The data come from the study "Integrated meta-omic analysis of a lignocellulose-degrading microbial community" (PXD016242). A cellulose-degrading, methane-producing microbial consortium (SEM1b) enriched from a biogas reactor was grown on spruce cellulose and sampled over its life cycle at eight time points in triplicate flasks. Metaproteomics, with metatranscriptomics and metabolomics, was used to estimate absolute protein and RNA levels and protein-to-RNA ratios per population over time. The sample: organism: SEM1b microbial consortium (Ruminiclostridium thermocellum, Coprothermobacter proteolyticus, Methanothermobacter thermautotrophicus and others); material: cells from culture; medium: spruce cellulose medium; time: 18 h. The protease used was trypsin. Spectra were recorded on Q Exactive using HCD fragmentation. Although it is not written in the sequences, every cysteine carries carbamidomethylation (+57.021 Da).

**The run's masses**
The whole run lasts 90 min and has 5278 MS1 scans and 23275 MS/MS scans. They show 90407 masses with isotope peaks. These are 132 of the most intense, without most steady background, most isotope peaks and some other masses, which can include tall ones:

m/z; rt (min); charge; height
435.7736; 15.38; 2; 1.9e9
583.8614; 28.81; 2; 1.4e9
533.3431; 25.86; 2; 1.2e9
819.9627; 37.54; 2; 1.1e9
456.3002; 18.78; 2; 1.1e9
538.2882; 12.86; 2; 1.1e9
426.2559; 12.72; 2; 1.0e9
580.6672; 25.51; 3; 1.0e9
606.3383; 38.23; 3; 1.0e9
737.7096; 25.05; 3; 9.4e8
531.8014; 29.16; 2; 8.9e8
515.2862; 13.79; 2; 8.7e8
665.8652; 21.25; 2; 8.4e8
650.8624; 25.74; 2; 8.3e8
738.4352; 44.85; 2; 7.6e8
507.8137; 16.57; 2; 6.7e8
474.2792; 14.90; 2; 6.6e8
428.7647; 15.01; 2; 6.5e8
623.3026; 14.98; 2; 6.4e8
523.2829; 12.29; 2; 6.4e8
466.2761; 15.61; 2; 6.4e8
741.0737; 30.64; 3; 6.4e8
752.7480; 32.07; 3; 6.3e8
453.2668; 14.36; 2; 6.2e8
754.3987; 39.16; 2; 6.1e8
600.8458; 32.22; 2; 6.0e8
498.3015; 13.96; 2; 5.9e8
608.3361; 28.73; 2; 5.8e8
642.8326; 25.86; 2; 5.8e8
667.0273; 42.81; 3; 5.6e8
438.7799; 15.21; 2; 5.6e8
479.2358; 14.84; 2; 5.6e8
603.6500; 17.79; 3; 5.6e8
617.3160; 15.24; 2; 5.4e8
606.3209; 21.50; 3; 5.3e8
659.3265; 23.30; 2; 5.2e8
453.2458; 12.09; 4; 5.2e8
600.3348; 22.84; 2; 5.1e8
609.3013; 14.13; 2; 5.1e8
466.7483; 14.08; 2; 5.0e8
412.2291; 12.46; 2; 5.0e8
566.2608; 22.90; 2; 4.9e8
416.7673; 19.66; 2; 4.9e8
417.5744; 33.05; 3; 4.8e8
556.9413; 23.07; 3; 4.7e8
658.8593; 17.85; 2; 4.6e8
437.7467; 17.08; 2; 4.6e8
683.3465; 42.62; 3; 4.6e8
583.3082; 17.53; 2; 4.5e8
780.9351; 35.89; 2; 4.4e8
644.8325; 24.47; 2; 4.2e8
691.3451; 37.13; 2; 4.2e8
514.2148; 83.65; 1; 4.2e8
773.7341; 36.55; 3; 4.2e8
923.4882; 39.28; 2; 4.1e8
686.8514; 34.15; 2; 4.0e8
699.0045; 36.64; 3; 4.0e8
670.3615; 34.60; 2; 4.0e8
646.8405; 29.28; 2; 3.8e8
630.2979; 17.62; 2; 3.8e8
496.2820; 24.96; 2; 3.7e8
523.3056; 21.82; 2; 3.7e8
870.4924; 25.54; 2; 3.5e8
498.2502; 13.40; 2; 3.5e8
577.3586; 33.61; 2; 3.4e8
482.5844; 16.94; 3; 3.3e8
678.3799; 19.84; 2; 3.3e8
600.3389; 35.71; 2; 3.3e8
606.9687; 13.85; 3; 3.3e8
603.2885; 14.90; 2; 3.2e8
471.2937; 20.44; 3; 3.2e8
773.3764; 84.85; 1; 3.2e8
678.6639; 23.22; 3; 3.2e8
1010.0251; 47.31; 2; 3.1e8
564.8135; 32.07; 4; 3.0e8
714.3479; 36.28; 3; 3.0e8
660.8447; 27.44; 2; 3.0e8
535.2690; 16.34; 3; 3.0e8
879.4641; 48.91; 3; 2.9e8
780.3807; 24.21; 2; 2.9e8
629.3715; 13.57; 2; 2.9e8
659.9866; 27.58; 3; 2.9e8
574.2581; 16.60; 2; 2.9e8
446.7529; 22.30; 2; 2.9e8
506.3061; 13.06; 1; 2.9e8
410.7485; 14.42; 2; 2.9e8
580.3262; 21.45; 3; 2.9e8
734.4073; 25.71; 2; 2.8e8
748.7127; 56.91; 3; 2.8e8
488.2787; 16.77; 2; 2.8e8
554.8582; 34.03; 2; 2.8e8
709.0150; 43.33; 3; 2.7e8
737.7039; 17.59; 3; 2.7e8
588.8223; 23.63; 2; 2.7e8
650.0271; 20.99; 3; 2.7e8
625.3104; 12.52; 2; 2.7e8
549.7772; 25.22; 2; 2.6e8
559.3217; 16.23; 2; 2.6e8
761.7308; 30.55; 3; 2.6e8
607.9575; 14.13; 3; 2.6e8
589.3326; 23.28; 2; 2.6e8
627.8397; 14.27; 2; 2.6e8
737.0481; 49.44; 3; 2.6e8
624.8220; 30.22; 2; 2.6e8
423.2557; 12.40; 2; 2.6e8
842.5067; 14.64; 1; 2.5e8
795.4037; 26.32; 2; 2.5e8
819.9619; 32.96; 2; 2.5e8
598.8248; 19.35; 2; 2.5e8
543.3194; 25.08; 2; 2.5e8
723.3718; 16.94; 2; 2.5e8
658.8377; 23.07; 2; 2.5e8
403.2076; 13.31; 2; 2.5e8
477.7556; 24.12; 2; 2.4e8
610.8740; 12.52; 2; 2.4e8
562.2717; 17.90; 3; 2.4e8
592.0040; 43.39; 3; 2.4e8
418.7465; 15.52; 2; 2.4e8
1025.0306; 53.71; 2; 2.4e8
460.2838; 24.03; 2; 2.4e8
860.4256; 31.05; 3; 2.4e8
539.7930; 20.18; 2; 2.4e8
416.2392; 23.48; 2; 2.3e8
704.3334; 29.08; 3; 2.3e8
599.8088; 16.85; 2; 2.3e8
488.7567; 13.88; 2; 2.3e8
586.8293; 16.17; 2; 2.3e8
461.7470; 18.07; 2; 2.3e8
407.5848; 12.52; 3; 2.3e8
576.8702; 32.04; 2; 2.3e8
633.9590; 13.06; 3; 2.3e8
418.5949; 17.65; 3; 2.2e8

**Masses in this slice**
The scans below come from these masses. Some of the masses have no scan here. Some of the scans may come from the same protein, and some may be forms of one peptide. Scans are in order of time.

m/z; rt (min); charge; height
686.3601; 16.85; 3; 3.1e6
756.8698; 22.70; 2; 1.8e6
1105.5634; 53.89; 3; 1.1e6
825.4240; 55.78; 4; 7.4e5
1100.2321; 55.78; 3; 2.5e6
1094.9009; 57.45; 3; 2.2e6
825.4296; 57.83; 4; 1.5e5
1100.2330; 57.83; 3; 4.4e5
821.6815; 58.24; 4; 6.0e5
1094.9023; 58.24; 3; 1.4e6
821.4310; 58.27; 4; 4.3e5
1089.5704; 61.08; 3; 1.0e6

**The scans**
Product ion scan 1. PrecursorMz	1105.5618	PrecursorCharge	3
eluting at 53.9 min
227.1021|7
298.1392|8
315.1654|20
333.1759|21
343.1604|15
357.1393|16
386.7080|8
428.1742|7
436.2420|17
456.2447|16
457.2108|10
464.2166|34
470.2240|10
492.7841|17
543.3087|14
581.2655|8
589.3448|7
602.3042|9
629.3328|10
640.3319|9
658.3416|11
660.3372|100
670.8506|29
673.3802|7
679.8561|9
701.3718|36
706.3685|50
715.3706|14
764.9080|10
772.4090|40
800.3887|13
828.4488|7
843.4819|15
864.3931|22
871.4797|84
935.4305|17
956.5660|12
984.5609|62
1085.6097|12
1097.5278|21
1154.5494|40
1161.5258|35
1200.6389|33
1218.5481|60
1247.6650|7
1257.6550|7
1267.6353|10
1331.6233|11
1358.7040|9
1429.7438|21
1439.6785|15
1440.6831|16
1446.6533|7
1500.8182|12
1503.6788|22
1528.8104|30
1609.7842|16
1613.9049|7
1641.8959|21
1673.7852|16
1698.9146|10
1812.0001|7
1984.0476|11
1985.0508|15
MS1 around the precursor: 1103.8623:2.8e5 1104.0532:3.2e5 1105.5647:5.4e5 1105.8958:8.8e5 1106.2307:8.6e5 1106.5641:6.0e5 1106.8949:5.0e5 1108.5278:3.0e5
Candidate: RW[Dioxidation]NLVAVITDGTAVLGLGDIGPEAGM[Oxidation]PVMEGK (confidence 85%)
Assigned peaks:
227.1021|7 (int PE)
298.1392|8 (int PEA)
315.1654|20 (y3-H2O+)
333.1759|21 (y3+)
343.1604|15 (int GLGD)
357.1393|16 (n/a)
386.7080|8 (b6++)
428.1742|7 (n/a)
436.2420|17 (b7++)
456.2447|16 (n/a)
457.2108|10 (int PVME)
464.2166|34 (y4+)
470.2240|10 (n/a)
492.7841|17 (b8++)
543.3087|14 (b9++)
581.2655|8 (y11++)
589.3448|7 (n/a)
602.3042|9 (b4+)
629.3328|10 (b11++)
640.3319|9 (n/a)
658.3416|11 (n/a)
660.3372|100 (y6+)
670.8506|29 (b12-H2O++)
673.3802|7 (a5+)
679.8561|9 (b12++)
701.3718|36 (b5+)
706.3685|50 (b13-H2O++)
715.3706|14 (b13++)
764.9080|10 (b14++)
772.4090|40 (b6+)
800.3887|13 (n/a)
828.4488|7 (n/a)
843.4819|15 (a7+)
864.3931|22 (y8+)
871.4797|84 (b7+)
935.4305|17 (y9+)
956.5660|12 (a8+)
984.5609|62 (b8+)
1085.6097|12 (b9+)
1097.5278|21 (y11-CH4SO+)
1154.5494|40 (y12-CH4SO+)
1161.5258|35 (y11+)
1200.6389|33 (b10+)
1218.5481|60 (y12+)
1247.6650|7 (n/a)
1257.6550|7 (b11+)
1267.6353|10 (y13-CH4SO+)
1331.6233|11 (y13+)
1358.7040|9 (b12+)
1429.7438|21 (b13+)
1439.6785|15 (y15-CH4SO+)
1440.6831|16 (y15-CH4SO+ iso1)
1446.6533|7 (y14+)
1500.8182|12 (a14+)
1503.6788|22 (y15+)
1528.8104|30 (b14+)
1609.7842|16 (y17-CH4SO+)
1613.9049|7 (a15+)
1641.8959|21 (b15+)
1673.7852|16 (y17+)
1698.9146|10 (b16+)
1812.0001|7 (b17+)
1984.0476|11 (b19+)
1985.0508|15 (b19+ iso1)

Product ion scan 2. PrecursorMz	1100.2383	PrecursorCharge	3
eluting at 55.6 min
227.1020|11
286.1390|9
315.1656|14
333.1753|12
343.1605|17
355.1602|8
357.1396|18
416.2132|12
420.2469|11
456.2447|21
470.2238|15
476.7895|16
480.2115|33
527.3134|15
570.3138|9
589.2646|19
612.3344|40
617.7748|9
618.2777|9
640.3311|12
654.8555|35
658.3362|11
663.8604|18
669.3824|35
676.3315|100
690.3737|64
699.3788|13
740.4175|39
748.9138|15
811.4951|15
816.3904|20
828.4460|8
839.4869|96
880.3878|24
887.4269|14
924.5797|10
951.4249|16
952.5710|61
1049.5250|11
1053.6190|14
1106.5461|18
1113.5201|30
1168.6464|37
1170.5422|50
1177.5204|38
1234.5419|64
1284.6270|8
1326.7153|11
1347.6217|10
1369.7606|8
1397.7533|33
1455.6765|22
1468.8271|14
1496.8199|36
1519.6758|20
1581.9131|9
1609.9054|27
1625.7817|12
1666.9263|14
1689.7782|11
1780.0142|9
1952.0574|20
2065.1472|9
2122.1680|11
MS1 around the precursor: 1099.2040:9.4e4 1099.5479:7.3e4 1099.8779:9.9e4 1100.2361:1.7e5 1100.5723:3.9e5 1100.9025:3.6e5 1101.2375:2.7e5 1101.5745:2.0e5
Candidate: RWNLVAVITDGTAVLGLGDIGPEAGM[Oxidation]PVM[Oxidation]EGK (confidence 90%)
Assigned peaks:
227.1020|11 (int PE)
286.1390|9 (int LGD)
315.1656|14 (y3-H2O+)
333.1753|12 (y3+)
343.1605|17 (int GLGD)
355.1602|8 (int GPEA)
357.1396|18 (n/a)
416.2132|12 (y4-CH4SO+)
420.2469|11 (b7++)
456.2447|21 (n/a)
470.2238|15 (n/a)
476.7895|16 (b8++)
480.2115|33 (y4+)
527.3134|15 (b9++)
570.3138|9 (b4+)
589.2646|19 (y11++)
612.3344|40 (y6-CH4SO+)
617.7748|9 (y12++)
618.2777|9 (y12++ iso1)
640.3311|12 (n/a)
654.8555|35 (b12-H2O++)
658.3362|11 (n/a)
663.8604|18 (b12++)
669.3824|35 (b5+)
676.3315|100 (y6+)
690.3737|64 (b13-H2O++)
699.3788|13 (b13++)
740.4175|39 (b6+)
748.9138|15 (b14++)
811.4951|15 (a7+)
816.3904|20 (y8-CH4SO+)
828.4460|8 (n/a)
839.4869|96 (b7+)
880.3878|24 (y8+)
887.4269|14 (y9-CH4SO+)
924.5797|10 (a8+)
951.4249|16 (y9+)
952.5710|61 (b8+)
1049.5250|11 (n/a)
1053.6190|14 (b9+)
1106.5461|18 (n/a)
1113.5201|30 (y11-CH4SO+)
1168.6464|37 (b10+)
1170.5422|50 (y12-CH4SO+)
1177.5204|38 (y11+)
1234.5419|64 (y12+)
1284.6270|8 (n/a)
1326.7153|11 (b12+)
1347.6217|10 (y13+)
1369.7606|8 (a13+)
1397.7533|33 (b13+)
1455.6765|22 (y15-CH4SO+)
1468.8271|14 (a14+)
1496.8199|36 (b14+)
1519.6758|20 (y15+)
1581.9131|9 (a15+)
1609.9054|27 (b15+)
1625.7817|12 (y17-CH4SO+)
1666.9263|14 (b16+)
1689.7782|11 (y17+)
1780.0142|9 (b17+)
1952.0574|20 (b19+)
2065.1472|9 (b20+)
2122.1680|11 (b21+)

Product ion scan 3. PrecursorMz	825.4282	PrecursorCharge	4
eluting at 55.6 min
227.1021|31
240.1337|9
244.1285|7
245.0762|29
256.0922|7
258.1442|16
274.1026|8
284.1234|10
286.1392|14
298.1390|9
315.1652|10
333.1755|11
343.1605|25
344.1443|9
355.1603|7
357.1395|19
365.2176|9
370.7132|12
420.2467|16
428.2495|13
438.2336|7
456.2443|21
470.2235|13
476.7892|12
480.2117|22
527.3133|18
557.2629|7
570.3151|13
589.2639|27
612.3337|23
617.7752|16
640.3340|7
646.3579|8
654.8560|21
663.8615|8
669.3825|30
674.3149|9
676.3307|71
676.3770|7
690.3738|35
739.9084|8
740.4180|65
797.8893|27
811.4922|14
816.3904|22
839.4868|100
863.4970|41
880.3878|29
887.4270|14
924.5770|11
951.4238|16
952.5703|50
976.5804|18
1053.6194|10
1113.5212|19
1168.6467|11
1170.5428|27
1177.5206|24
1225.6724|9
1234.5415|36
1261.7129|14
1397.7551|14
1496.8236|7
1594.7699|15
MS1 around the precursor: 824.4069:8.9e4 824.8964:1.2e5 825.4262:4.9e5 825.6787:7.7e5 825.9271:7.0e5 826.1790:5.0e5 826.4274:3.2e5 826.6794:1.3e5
Same neutral mass as scan 2, at another charge and at about the same time. The peaks in common include that scan's y4+, y6+, y8+, y9+, y11+, y11++, y12+ and y12++.
Candidate: RWNLVAVITDGTAVLGLGDIGPEAGM[Oxidation]PVM[Oxidation]EGK (confidence 99%)
Assigned peaks:
227.1021|31 (int PE)
240.1337|9 (n/a)
244.1285|7 (n/a)
245.0762|29 (n/a)
256.0922|7 (int TDG-H2O)
258.1442|16 (n/a)
274.1026|8 (int TDG)
284.1234|10 (int GPE)
286.1392|14 (int LGD)
298.1390|9 (int PEA)
315.1652|10 (y3-H2O+)
333.1755|11 (y3+)
343.1605|25 (int GLGD)
344.1443|9 (n/a)
355.1603|7 (int GPEA)
357.1395|19 (n/a)
365.2176|9 (n/a)
370.7132|12 (b6++)
420.2467|16 (b7++)
428.2495|13 (n/a)
438.2336|7 (n/a)
456.2443|21 (n/a)
470.2235|13 (n/a)
476.7892|12 (b8++)
480.2117|22 (y4+)
527.3133|18 (b9++)
557.2629|7 (y11-CH4SO++)
570.3151|13 (b4+)
589.2639|27 (y11++)
612.3337|23 (y6-CH4SO+)
617.7752|16 (y12++)
640.3340|7 (n/a)
646.3579|8 (n/a)
654.8560|21 (b12-H2O++)
663.8615|8 (b12++)
669.3825|30 (b5+)
674.3149|9 (y13++)
676.3307|71 (y6+)
676.3770|7 (n/a)
690.3738|35 (b13-H2O++)
739.9084|8 (b14-H2O++)
740.4180|65 (b6+)
797.8893|27 (n/a)
811.4922|14 (a7+)
816.3904|22 (y8-CH4SO+)
839.4868|100 (b7+)
863.4970|41 (n/a)
880.3878|29 (y8+)
887.4270|14 (y9-CH4SO+)
924.5770|11 (a8+)
951.4238|16 (y9+)
952.5703|50 (b8+)
976.5804|18 (n/a)
1053.6194|10 (b9+)
1113.5212|19 (y11-CH4SO+)
1168.6467|11 (b10+)
1170.5428|27 (y12-CH4SO+)
1177.5206|24 (y11+)
1225.6724|9 (b11+)
1234.5415|36 (y12+)
1261.7129|14 (n/a)
1397.7551|14 (b13+)
1496.8236|7 (b14+)
1594.7699|15 (n/a)

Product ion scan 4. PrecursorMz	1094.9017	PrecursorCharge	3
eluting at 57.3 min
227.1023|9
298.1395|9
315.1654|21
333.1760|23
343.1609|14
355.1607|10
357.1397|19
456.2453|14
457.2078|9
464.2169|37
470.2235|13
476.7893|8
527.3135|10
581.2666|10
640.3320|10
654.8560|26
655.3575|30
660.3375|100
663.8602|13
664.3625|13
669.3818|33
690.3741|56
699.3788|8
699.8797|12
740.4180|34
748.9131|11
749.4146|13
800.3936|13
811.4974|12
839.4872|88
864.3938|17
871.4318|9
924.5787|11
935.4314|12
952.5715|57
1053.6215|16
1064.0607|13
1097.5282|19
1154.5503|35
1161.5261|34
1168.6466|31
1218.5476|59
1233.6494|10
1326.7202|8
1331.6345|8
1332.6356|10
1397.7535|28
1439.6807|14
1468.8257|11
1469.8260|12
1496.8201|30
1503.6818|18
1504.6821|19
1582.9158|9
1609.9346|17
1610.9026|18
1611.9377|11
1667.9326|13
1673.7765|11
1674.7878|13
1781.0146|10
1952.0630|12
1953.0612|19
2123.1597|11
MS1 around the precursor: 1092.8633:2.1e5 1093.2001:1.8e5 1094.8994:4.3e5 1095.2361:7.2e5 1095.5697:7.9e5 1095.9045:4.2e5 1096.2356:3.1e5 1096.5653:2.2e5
Relative to scan 3, the neutral mass is about 16.00 Da lighter. Shared peaks include scan 3's b8++, b9+, b9++, b10+, b12++, b13+, b14+ and y3+. Shifted by that mass: scan 3's y4+ to 464.2169, y6+ to 660.3375, y8+ to 864.3938, y9+ to 935.4314, y11+ to 1161.5261.
Candidate: RWNLVAVITDGTAVLGLGDIGPEAGM[Oxidation]PVMEGK (confidence 99%)
Assigned peaks:
227.1023|9 (int PE)
298.1395|9 (int PEA)
315.1654|21 (y3-H2O+)
333.1760|23 (y3+)
343.1609|14 (int GLGD)
355.1607|10 (int GPEA)
357.1397|19 (n/a)
456.2453|14 (n/a)
457.2078|9 (int PVME)
464.2169|37 (y4+)
470.2235|13 (n/a)
476.7893|8 (b8++)
527.3135|10 (b9++)
581.2666|10 (y11++)
640.3320|10 (n/a)
654.8560|26 (b12-H2O++)
655.3575|30 (b12-H2O++ iso1)
660.3375|100 (y6+)
663.8602|13 (b12++)
664.3625|13 (b12++ iso1)
669.3818|33 (b5+)
690.3741|56 (b13-H2O++)
699.3788|8 (b13++)
699.8797|12 (b13++ iso1)
740.4180|34 (b6+)
748.9131|11 (b14++)
749.4146|13 (b14++ iso1)
800.3936|13 (y8-CH4SO+)
811.4974|12 (a7+)
839.4872|88 (b7+)
864.3938|17 (y8+)
871.4318|9 (y9-CH4SO+)
924.5787|11 (a8+)
935.4314|12 (y9+)
952.5715|57 (b8+)
1053.6215|16 (b9+)
1064.0607|13 (n/a)
1097.5282|19 (y11-CH4SO+)
1154.5503|35 (y12-CH4SO+)
1161.5261|34 (y11+)
1168.6466|31 (b10+)
1218.5476|59 (y12+)
1233.6494|10 (n/a)
1326.7202|8 (b12+)
1331.6345|8 (y13+)
1332.6356|10 (y13+ iso1)
1397.7535|28 (b13+)
1439.6807|14 (y15-CH4SO+)
1468.8257|11 (a14+)
1469.8260|12 (a14+ iso1)
1496.8201|30 (b14+)
1503.6818|18 (y15+)
1504.6821|19 (y15+ iso1)
1582.9158|9 (n/a)
1609.9346|17 (n/a)
1610.9026|18 (n/a)
1611.9377|11 (n/a)
1667.9326|13 (n/a)
1673.7765|11 (y17+)
1674.7878|13 (y17+ iso1)
1781.0146|10 (n/a)
1952.0630|12 (b19+)
1953.0612|19 (b19+ iso1)
2123.1597|11 (n/a)

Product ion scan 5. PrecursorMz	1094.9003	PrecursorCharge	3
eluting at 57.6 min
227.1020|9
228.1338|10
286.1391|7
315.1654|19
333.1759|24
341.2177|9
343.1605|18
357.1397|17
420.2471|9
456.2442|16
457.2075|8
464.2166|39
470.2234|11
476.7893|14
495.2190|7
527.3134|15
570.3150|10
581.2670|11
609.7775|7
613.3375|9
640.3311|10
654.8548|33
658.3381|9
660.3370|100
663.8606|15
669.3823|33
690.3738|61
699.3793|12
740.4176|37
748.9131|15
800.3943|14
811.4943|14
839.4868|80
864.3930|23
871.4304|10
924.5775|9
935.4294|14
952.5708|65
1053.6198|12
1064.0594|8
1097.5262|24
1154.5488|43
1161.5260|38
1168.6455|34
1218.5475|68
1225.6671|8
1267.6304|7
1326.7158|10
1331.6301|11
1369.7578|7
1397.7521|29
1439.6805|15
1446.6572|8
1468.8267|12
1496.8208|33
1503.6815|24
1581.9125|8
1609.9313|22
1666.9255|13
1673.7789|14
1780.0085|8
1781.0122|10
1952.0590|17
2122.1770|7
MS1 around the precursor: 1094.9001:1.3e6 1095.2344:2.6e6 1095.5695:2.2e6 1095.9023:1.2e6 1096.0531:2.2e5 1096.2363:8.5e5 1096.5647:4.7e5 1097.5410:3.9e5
The same precursor as scan 4 and at about the same time. Recurring here: scan 4's y8+, y9+, y11+, y11++, y12+, y13+, y15+ and y17+.
Candidate: RWNLVAVITDGTAVLGLGDIGPEAGM[Oxidation]PVMEGK (confidence 99%)
Assigned peaks:
227.1020|9 (int PE)
228.1338|10 (int NL)
286.1391|7 (int LGD)
315.1654|19 (y3-H2O+)
333.1759|24 (y3+)
341.2177|9 (int AVLG)
343.1605|18 (int GLGD)
357.1397|17 (n/a)
420.2471|9 (b7++)
456.2442|16 (n/a)
457.2075|8 (int PVME)
464.2166|39 (y4+)
470.2234|11 (n/a)
476.7893|14 (b8++)
495.2190|7 (n/a)
527.3134|15 (b9++)
570.3150|10 (b4+)
581.2670|11 (y11++)
609.7775|7 (y12++)
613.3375|9 (b11++)
640.3311|10 (n/a)
654.8548|33 (b12-H2O++)
658.3381|9 (n/a)
660.3370|100 (y6+)
663.8606|15 (b12++)
669.3823|33 (b5+)
690.3738|61 (b13-H2O++)
699.3793|12 (b13++)
740.4176|37 (b6+)
748.9131|15 (b14++)
800.3943|14 (y8-CH4SO+)
811.4943|14 (a7+)
839.4868|80 (b7+)
864.3930|23 (y8+)
871.4304|10 (y9-CH4SO+)
924.5775|9 (a8+)
935.4294|14 (y9+)
952.5708|65 (b8+)
1053.6198|12 (b9+)
1064.0594|8 (n/a)
1097.5262|24 (y11-CH4SO+)
1154.5488|43 (y12-CH4SO+)
1161.5260|38 (y11+)
1168.6455|34 (b10+)
1218.5475|68 (y12+)
1225.6671|8 (b11+)
1267.6304|7 (y13-CH4SO+)
1326.7158|10 (b12+)
1331.6301|11 (y13+)
1369.7578|7 (a13+)
1397.7521|29 (b13+)
1439.6805|15 (y15-CH4SO+)
1446.6572|8 (y14+)
1468.8267|12 (a14+)
1496.8208|33 (b14+)
1503.6815|24 (y15+)
1581.9125|8 (n/a)
1609.9313|22 (n/a)
1666.9255|13 (b16+)
1673.7789|14 (y17+)
1780.0085|8 (b17+)
1781.0122|10 (b17+ iso1)
1952.0590|17 (b19+)
2122.1770|7 (b21+)

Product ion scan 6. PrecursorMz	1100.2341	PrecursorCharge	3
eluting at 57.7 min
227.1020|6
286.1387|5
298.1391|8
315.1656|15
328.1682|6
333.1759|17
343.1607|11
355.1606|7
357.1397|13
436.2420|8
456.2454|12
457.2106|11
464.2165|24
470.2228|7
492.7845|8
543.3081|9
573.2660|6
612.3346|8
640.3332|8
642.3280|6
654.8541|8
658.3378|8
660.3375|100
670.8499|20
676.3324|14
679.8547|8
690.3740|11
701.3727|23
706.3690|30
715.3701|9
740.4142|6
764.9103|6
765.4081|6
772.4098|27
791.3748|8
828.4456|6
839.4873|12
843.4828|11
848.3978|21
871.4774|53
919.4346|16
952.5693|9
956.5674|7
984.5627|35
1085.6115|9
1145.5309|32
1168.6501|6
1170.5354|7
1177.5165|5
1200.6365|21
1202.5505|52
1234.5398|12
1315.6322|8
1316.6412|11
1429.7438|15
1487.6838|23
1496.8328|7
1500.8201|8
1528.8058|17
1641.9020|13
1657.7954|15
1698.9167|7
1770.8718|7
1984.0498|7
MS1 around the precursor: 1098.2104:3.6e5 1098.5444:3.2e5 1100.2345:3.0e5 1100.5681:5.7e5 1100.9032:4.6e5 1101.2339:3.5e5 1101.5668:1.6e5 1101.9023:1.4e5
Same neutral mass as scan 3, at another charge, but 2 min later. The peaks in common include that scan's b7+, b8+, b10+, b14+, y3+, y6+, y11+ and y12+.
Candidate: RWNLVAVITDGTAVLGLGDIGPEAGM[Oxidation]PVM[Oxidation]EGK (confidence 85%)
Assigned peaks:
227.1020|6 (n/a)
286.1387|5 (n/a)
298.1391|8 (n/a)
315.1656|15 (y3-H2O+)
328.1682|6 (n/a)
333.1759|17 (y3+)
343.1607|11 (n/a)
355.1606|7 (n/a)
357.1397|13 (n/a)
436.2420|8 (n/a)
456.2454|12 (n/a)
457.2106|11 (n/a)
464.2165|24 (n/a)
470.2228|7 (n/a)
492.7845|8 (n/a)
543.3081|9 (n/a)
573.2660|6 (n/a)
612.3346|8 (y6-CH4SO+)
640.3332|8 (n/a)
642.3280|6 (n/a)
654.8541|8 (b12-H2O++)
658.3378|8 (n/a)
660.3375|100 (n/a)
670.8499|20 (n/a)
676.3324|14 (y6+)
679.8547|8 (n/a)
690.3740|11 (b13-H2O++)
701.3727|23 (n/a)
706.3690|30 (n/a)
715.3701|9 (n/a)
740.4142|6 (b6+)
764.9103|6 (n/a)
765.4081|6 (n/a)
772.4098|27 (n/a)
791.3748|8 (n/a)
828.4456|6 (n/a)
839.4873|12 (b7+)
843.4828|11 (n/a)
848.3978|21 (n/a)
871.4774|53 (n/a)
919.4346|16 (n/a)
952.5693|9 (b8+)
956.5674|7 (n/a)
984.5627|35 (n/a)
1085.6115|9 (n/a)
1145.5309|32 (n/a)
1168.6501|6 (b10+)
1170.5354|7 (y12-CH4SO+)
1177.5165|5 (y11+)
1200.6365|21 (n/a)
1202.5505|52 (n/a)
1234.5398|12 (y12+)
1315.6322|8 (n/a)
1316.6412|11 (n/a)
1429.7438|15 (n/a)
1487.6838|23 (n/a)
1496.8328|7 (b14+)
1500.8201|8 (n/a)
1528.8058|17 (n/a)
1641.9020|13 (n/a)
1657.7954|15 (n/a)
1698.9167|7 (n/a)
1770.8718|7 (n/a)
1984.0498|7 (n/a)

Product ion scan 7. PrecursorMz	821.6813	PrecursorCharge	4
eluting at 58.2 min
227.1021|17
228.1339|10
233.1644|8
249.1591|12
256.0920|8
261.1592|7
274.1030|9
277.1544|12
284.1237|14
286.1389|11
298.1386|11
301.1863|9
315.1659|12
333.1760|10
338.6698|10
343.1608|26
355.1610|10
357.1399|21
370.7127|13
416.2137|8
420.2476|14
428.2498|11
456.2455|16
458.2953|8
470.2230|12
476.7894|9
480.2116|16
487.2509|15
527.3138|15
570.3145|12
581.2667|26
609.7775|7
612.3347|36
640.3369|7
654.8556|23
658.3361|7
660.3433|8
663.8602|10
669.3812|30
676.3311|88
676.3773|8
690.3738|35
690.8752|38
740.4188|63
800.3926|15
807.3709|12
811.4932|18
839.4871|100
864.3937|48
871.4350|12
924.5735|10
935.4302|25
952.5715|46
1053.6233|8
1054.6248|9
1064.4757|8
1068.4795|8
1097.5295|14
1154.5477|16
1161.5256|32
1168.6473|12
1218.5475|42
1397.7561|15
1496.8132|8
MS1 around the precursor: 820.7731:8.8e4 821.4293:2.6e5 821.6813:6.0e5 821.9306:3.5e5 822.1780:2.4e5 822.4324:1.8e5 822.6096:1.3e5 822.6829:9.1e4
Candidate: RWNLVAVITDGTAVLGLGDIGPEAGMPVM[Oxidation]EGK via the M+1 peak (confidence 99%)
Assigned peaks:
227.1021|17 (int PE)
228.1339|10 (int NL)
233.1644|8 (n/a)
249.1591|12 (n/a)
256.0920|8 (int TDG-H2O)
261.1592|7 (n/a)
274.1030|9 (int TDG)
277.1544|12 (n/a)
284.1237|14 (int GPE)
286.1389|11 (int LGD)
298.1386|11 (int PEA)
301.1863|9 (n/a)
315.1659|12 (y3-H2O+)
333.1760|10 (y3+)
338.6698|10 (y6++)
343.1608|26 (int GLGD)
355.1610|10 (int GPEA)
357.1399|21 (n/a)
370.7127|13 (b6++)
416.2137|8 (y4-CH4SO+)
420.2476|14 (b7++)
428.2498|11 (n/a)
456.2455|16 (n/a)
458.2953|8 (n/a)
470.2230|12 (n/a)
476.7894|9 (b8++)
480.2116|16 (y4+)
487.2509|15 (n/a)
527.3138|15 (b9++)
570.3145|12 (b4+)
581.2667|26 (y11++)
609.7775|7 (y12++)
612.3347|36 (y6-CH4SO+)
640.3369|7 (n/a)
654.8556|23 (b12-H2O++)
658.3361|7 (n/a)
660.3433|8 (n/a)
663.8602|10 (b12++)
669.3812|30 (b5+)
676.3311|88 (y6+)
676.3773|8 (n/a)
690.3738|35 (b13-H2O++)
690.8752|38 (b13-H2O++ iso1)
740.4188|63 (b6+)
800.3926|15 (y8-CH4SO+)
807.3709|12 (y7+)
811.4932|18 (a7+)
839.4871|100 (b7+)
864.3937|48 (y8+)
871.4350|12 (y9-CH4SO+)
924.5735|10 (a8+)
935.4302|25 (y9+)
952.5715|46 (b8+)
1053.6233|8 (b9+)
1054.6248|9 (b9+ iso1)
1064.4757|8 (y10+)
1068.4795|8 (n/a)
1097.5295|14 (y11-CH4SO+)
1154.5477|16 (y12-CH4SO+)
1161.5256|32 (y11+)
1168.6473|12 (b10+)
1218.5475|42 (y12+)
1397.7561|15 (b13+)
1496.8132|8 (b14+)

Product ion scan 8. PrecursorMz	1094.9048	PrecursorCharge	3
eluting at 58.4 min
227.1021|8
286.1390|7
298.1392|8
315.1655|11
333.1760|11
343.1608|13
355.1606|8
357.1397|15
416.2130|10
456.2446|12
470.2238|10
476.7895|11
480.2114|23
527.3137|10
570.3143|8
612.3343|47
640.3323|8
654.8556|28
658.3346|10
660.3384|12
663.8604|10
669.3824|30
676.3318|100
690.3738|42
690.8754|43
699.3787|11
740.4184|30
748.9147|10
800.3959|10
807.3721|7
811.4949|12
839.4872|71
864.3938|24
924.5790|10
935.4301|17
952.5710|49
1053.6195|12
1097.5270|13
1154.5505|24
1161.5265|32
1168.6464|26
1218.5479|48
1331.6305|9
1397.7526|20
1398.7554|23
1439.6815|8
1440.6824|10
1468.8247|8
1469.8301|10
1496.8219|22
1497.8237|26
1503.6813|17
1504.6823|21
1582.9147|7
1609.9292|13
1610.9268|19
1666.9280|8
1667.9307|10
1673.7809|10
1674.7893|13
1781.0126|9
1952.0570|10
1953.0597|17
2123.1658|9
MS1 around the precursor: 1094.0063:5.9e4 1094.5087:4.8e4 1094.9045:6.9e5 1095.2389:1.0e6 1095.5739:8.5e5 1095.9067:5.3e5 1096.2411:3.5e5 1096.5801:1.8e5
Same precursor as scan 4. A modification may sit on another residue here, which would move the fragments between the two sites. Shared peaks include that scan's y3+, y8+, y9+, y11+, y12+, y13+, y15+ and y17+.
Candidate: RWNLVAVITDGTAVLGLGDIGPEAGMPVM[Oxidation]EGK (confidence 99%)
Assigned peaks:
227.1021|8 (int PE)
286.1390|7 (int LGD)
298.1392|8 (int PEA)
315.1655|11 (y3-H2O+)
333.1760|11 (y3+)
343.1608|13 (int GLGD)
355.1606|8 (int GPEA)
357.1397|15 (n/a)
416.2130|10 (y4-CH4SO+)
456.2446|12 (n/a)
470.2238|10 (n/a)
476.7895|11 (b8++)
480.2114|23 (y4+)
527.3137|10 (b9++)
570.3143|8 (b4+)
612.3343|47 (y6-CH4SO+)
640.3323|8 (n/a)
654.8556|28 (b12-H2O++)
658.3346|10 (n/a)
660.3384|12 (n/a)
663.8604|10 (b12++)
669.3824|30 (b5+)
676.3318|100 (y6+)
690.3738|42 (b13-H2O++)
690.8754|43 (b13-H2O++ iso1)
699.3787|11 (b13++)
740.4184|30 (b6+)
748.9147|10 (b14++)
800.3959|10 (y8-CH4SO+)
807.3721|7 (y7+)
811.4949|12 (a7+)
839.4872|71 (b7+)
864.3938|24 (y8+)
924.5790|10 (a8+)
935.4301|17 (y9+)
952.5710|49 (b8+)
1053.6195|12 (b9+)
1097.5270|13 (y11-CH4SO+)
1154.5505|24 (y12-CH4SO+)
1161.5265|32 (y11+)
1168.6464|26 (b10+)
1218.5479|48 (y12+)
1331.6305|9 (y13+)
1397.7526|20 (b13+)
1398.7554|23 (b13+ iso1)
1439.6815|8 (y15-CH4SO+)
1440.6824|10 (y15-CH4SO+ iso1)
1468.8247|8 (a14+)
1469.8301|10 (a14+ iso1)
1496.8219|22 (b14+)
1497.8237|26 (b14+ iso1)
1503.6813|17 (y15+)
1504.6823|21 (y15+ iso1)
1582.9147|7 (n/a)
1609.9292|13 (n/a)
1610.9268|19 (n/a)
1666.9280|8 (b16+)
1667.9307|10 (b16+ iso1)
1673.7809|10 (y17+)
1674.7893|13 (y17+ iso1)
1781.0126|9 (n/a)
1952.0570|10 (b19+)
1953.0597|17 (b19+ iso1)
2123.1658|9 (n/a)

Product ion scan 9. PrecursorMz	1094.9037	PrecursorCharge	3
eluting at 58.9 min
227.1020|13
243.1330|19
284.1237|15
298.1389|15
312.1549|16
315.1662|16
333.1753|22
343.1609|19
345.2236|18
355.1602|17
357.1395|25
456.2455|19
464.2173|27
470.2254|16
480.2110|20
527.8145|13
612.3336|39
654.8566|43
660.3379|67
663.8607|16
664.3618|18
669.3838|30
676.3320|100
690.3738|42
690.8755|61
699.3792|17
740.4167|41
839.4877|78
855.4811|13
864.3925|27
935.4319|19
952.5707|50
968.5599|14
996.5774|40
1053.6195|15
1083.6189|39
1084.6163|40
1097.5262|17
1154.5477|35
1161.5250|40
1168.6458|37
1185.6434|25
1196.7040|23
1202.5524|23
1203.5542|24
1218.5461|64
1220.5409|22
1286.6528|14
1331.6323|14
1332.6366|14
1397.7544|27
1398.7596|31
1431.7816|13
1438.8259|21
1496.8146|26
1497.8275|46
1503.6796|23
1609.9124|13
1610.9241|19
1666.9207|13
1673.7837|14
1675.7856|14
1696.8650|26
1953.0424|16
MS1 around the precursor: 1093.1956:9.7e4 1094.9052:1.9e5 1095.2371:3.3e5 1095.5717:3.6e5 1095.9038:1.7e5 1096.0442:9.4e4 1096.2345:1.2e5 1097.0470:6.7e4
Same precursor as scan 8. The peaks in common include scan 8's y6+, y8+, y9+, y11+, y12+, y13+, y15+ and y17+.
Candidate: RWNLVAVITDGTAVLGLGDIGPEAGMPVM[Oxidation]EGK (confidence 65%); alternatively RWNLVAVITDGTAVLGLGDIGPEAGM[Oxidation]PVMEGK (confidence 30%)
Assigned peaks, taking the likeliest candidate:
227.1020|13 (int PE)
243.1330|19 (n/a)
284.1237|15 (int GPE)
298.1389|15 (int PEA)
312.1549|16 (n/a)
315.1662|16 (y3-H2O+)
333.1753|22 (y3+)
343.1609|19 (int GLGD)
345.2236|18 (n/a)
355.1602|17 (int GPEA)
357.1395|25 (n/a)
456.2455|19 (n/a)
464.2173|27 (n/a)
470.2254|16 (n/a)
480.2110|20 (y4+)
527.8145|13 (n/a)
612.3336|39 (y6-CH4SO+)
654.8566|43 (b12-H2O++)
660.3379|67 (n/a)
663.8607|16 (b12++)
664.3618|18 (b12++ iso1)
669.3838|30 (b5+)
676.3320|100 (y6+)
690.3738|42 (b13-H2O++)
690.8755|61 (b13-H2O++ iso1)
699.3792|17 (b13++)
740.4167|41 (b6+)
839.4877|78 (b7+)
855.4811|13 (n/a)
864.3925|27 (y8+)
935.4319|19 (y9+)
952.5707|50 (b8+)
968.5599|14 (n/a)
996.5774|40 (n/a)
1053.6195|15 (b9+)
1083.6189|39 (n/a)
1084.6163|40 (n/a)
1097.5262|17 (y11-CH4SO+)
1154.5477|35 (y12-CH4SO+)
1161.5250|40 (y11+)
1168.6458|37 (b10+)
1185.6434|25 (n/a)
1196.7040|23 (n/a)
1202.5524|23 (n/a)
1203.5542|24 (n/a)
1218.5461|64 (y12+)
1220.5409|22 (n/a)
1286.6528|14 (n/a)
1331.6323|14 (y13+)
1332.6366|14 (y13+ iso1)
1397.7544|27 (b13+)
1398.7596|31 (b13+ iso1)
1431.7816|13 (n/a)
1438.8259|21 (n/a)
1496.8146|26 (b14+)
1497.8275|46 (b14+ iso1)
1503.6796|23 (y15+)
1609.9124|13 (b15+)
1610.9241|19 (b15+ iso1)
1666.9207|13 (b16+)
1673.7837|14 (y17+)
1675.7856|14 (n/a)
1696.8650|26 (n/a)
1953.0424|16 (n/a)

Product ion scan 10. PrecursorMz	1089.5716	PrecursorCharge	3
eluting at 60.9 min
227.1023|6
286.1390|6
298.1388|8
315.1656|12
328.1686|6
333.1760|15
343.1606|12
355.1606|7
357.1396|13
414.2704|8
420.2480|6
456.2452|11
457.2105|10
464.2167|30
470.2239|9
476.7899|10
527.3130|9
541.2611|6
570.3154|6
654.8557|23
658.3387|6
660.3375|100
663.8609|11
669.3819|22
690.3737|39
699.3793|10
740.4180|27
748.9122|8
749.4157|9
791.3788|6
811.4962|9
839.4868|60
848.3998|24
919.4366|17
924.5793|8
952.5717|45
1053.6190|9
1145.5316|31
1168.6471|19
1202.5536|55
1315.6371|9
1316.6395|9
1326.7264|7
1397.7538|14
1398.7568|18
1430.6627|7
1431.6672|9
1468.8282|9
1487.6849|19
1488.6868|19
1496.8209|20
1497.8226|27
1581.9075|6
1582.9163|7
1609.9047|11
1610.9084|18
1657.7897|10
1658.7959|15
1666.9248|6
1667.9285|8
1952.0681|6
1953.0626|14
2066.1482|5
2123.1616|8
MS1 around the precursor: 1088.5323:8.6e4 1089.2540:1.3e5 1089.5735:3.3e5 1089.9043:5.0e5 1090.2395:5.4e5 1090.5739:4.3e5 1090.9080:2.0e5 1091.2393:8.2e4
Relative to scan 5, the neutral mass is about 15.99 Da lighter. Shared peaks include scan 5's b13++, b14+, b14++, b16+, b19+, y3+, y4+ and y6+. Shifted by that mass: scan 5's y8+ to 848.3998, y9+ to 919.4366, y11+ to 1145.5316, y12+ to 1202.5536, y13+ to 1315.6371.
Candidate: RWNLVAVITDGTAVLGLGDIGPEAGMPVMEGK (confidence 99%)
Assigned peaks:
227.1023|6 (int PE)
286.1390|6 (int LGD)
298.1388|8 (int PEA)
315.1656|12 (y3-H2O+)
328.1686|6 (int MPV)
333.1760|15 (y3+)
343.1606|12 (int GLGD)
355.1606|7 (int GPEA)
357.1396|13 (n/a)
414.2704|8 (n/a)
420.2480|6 (b7++)
456.2452|11 (n/a)
457.2105|10 (int PVME)
464.2167|30 (y4+)
470.2239|9 (n/a)
476.7899|10 (b8++)
527.3130|9 (b9++)
541.2611|6 (n/a)
570.3154|6 (b4+)
654.8557|23 (b12-H2O++)
658.3387|6 (n/a)
660.3375|100 (y6+)
663.8609|11 (b12++)
669.3819|22 (b5+)
690.3737|39 (b13-H2O++)
699.3793|10 (b13++)
740.4180|27 (b6+)
748.9122|8 (b14++)
749.4157|9 (b14++ iso1)
791.3788|6 (y7+)
811.4962|9 (a7+)
839.4868|60 (b7+)
848.3998|24 (y8+)
919.4366|17 (y9+)
924.5793|8 (a8+)
952.5717|45 (b8+)
1053.6190|9 (b9+)
1145.5316|31 (y11+)
1168.6471|19 (b10+)
1202.5536|55 (y12+)
1315.6371|9 (y13+)
1316.6395|9 (y13+ iso1)
1326.7264|7 (b12+)
1397.7538|14 (b13+)
1398.7568|18 (b13+ iso1)
1430.6627|7 (y14+)
1431.6672|9 (y14+ iso1)
1468.8282|9 (a14+)
1487.6849|19 (y15+)
1488.6868|19 (y15+ iso1)
1496.8209|20 (b14+)
1497.8226|27 (b14+ iso1)
1581.9075|6 (a15+)
1582.9163|7 (a15+ iso1)
1609.9047|11 (b15+)
1610.9084|18 (b15+ iso1)
1657.7897|10 (y17+)
1658.7959|15 (y17+ iso1)
1666.9248|6 (b16+)
1667.9285|8 (b16+ iso1)
1952.0681|6 (b19+)
1953.0626|14 (b19+ iso1)
2066.1482|5 (n/a)
2123.1616|8 (n/a)

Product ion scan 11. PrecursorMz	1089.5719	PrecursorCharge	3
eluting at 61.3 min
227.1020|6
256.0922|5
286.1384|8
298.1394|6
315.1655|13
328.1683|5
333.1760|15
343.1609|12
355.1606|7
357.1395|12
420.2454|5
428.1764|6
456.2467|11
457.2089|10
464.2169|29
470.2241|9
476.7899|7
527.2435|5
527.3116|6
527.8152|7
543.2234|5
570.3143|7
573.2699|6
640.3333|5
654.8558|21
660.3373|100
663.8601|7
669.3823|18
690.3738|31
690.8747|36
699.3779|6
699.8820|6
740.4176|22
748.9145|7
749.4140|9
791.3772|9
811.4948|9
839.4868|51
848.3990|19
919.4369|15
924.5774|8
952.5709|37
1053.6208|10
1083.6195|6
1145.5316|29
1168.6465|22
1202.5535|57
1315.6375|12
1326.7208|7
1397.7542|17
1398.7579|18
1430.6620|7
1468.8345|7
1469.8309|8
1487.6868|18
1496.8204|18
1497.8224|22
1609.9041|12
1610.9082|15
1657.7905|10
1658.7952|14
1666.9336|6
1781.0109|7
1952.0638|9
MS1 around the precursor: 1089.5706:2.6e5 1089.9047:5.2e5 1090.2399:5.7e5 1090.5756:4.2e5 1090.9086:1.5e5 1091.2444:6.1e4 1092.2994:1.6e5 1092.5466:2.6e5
Same precursor as scan 10 and at about the same time. The peaks in common include that scan's y8+, y9+, y11+, y12+, y13+, y14+, y15+ and y17+.
Candidate: RWNLVAVITDGTAVLGLGDIGPEAGMPVMEGK (confidence 99%)
Assigned peaks:
227.1020|6 (int PE)
256.0922|5 (n/a)
286.1384|8 (int LGD)
298.1394|6 (int PEA)
315.1655|13 (y3-H2O+)
328.1683|5 (int MPV)
333.1760|15 (y3+)
343.1609|12 (int GLGD)
355.1606|7 (int GPEA)
357.1395|12 (n/a)
420.2454|5 (b7++)
428.1764|6 (n/a)
456.2467|11 (n/a)
457.2089|10 (int PVME)
464.2169|29 (y4+)
470.2241|9 (n/a)
476.7899|7 (b8++)
527.2435|5 (n/a)
527.3116|6 (b9++)
527.8152|7 (b9++ iso1)
543.2234|5 (n/a)
570.3143|7 (b4+)
573.2699|6 (y11++)
640.3333|5 (n/a)
654.8558|21 (b12-H2O++)
660.3373|100 (y6+)
663.8601|7 (b12++)
669.3823|18 (b5+)
690.3738|31 (b13-H2O++)
690.8747|36 (b13-H2O++ iso1)
699.3779|6 (b13++)
699.8820|6 (b13++ iso1)
740.4176|22 (b6+)
748.9145|7 (b14++)
749.4140|9 (b14++ iso1)
791.3772|9 (y7+)
811.4948|9 (a7+)
839.4868|51 (b7+)
848.3990|19 (y8+)
919.4369|15 (y9+)
924.5774|8 (a8+)
952.5709|37 (b8+)
1053.6208|10 (b9+)
1083.6195|6 (n/a)
1145.5316|29 (y11+)
1168.6465|22 (b10+)
1202.5535|57 (y12+)
1315.6375|12 (y13+)
1326.7208|7 (b12+)
1397.7542|17 (b13+)
1398.7579|18 (b13+ iso1)
1430.6620|7 (y14+)
1468.8345|7 (a14+)
1469.8309|8 (a14+ iso1)
1487.6868|18 (y15+)
1496.8204|18 (b14+)
1497.8224|22 (b14+ iso1)
1609.9041|12 (b15+)
1610.9082|15 (b15+ iso1)
1657.7905|10 (y17+)
1658.7952|14 (y17+ iso1)
1666.9336|6 (b16+)
1781.0109|7 (n/a)
1952.0638|9 (b19+)

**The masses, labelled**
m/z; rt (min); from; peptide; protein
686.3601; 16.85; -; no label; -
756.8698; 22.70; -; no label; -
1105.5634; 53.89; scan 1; RW[Dioxidation]NLVAVITDGTAVLGLGDIGPEAGM[Oxidation]PVMEGK; Malic protein NAD-binding protein (A3DCA3)
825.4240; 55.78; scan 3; RWNLVAVITDGTAVLGLGDIGPEAGM[Oxidation]PVM[Oxidation]EGK; Malic protein NAD-binding protein (A3DCA3)
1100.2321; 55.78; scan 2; RWNLVAVITDGTAVLGLGDIGPEAGM[Oxidation]PVM[Oxidation]EGK; Malic protein NAD-binding protein (A3DCA3)
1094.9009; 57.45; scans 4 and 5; RWNLVAVITDGTAVLGLGDIGPEAGM[Oxidation]PVMEGK; Malic protein NAD-binding protein (A3DCA3)
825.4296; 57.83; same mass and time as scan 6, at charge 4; RWNLVAVITDGTAVLGLGDIGPEAGM[Oxidation]PVM[Oxidation]EGK; Malic protein NAD-binding protein (A3DCA3)
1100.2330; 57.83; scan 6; RWNLVAVITDGTAVLGLGDIGPEAGM[Oxidation]PVM[Oxidation]EGK; Malic protein NAD-binding protein (A3DCA3)
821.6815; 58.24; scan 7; RWNLVAVITDGTAVLGLGDIGPEAGMPVM[Oxidation]EGK via the M+1 peak; Malic protein NAD-binding protein (A3DCA3)
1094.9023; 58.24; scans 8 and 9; RWNLVAVITDGTAVLGLGDIGPEAGMPVM[Oxidation]EGK; Malic protein NAD-binding protein (A3DCA3)
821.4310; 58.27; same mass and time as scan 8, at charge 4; RWNLVAVITDGTAVLGLGDIGPEAGMPVM[Oxidation]EGK; Malic protein NAD-binding protein (A3DCA3)
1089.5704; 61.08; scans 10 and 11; RWNLVAVITDGTAVLGLGDIGPEAGMPVMEGK; Malic protein NAD-binding protein (A3DCA3)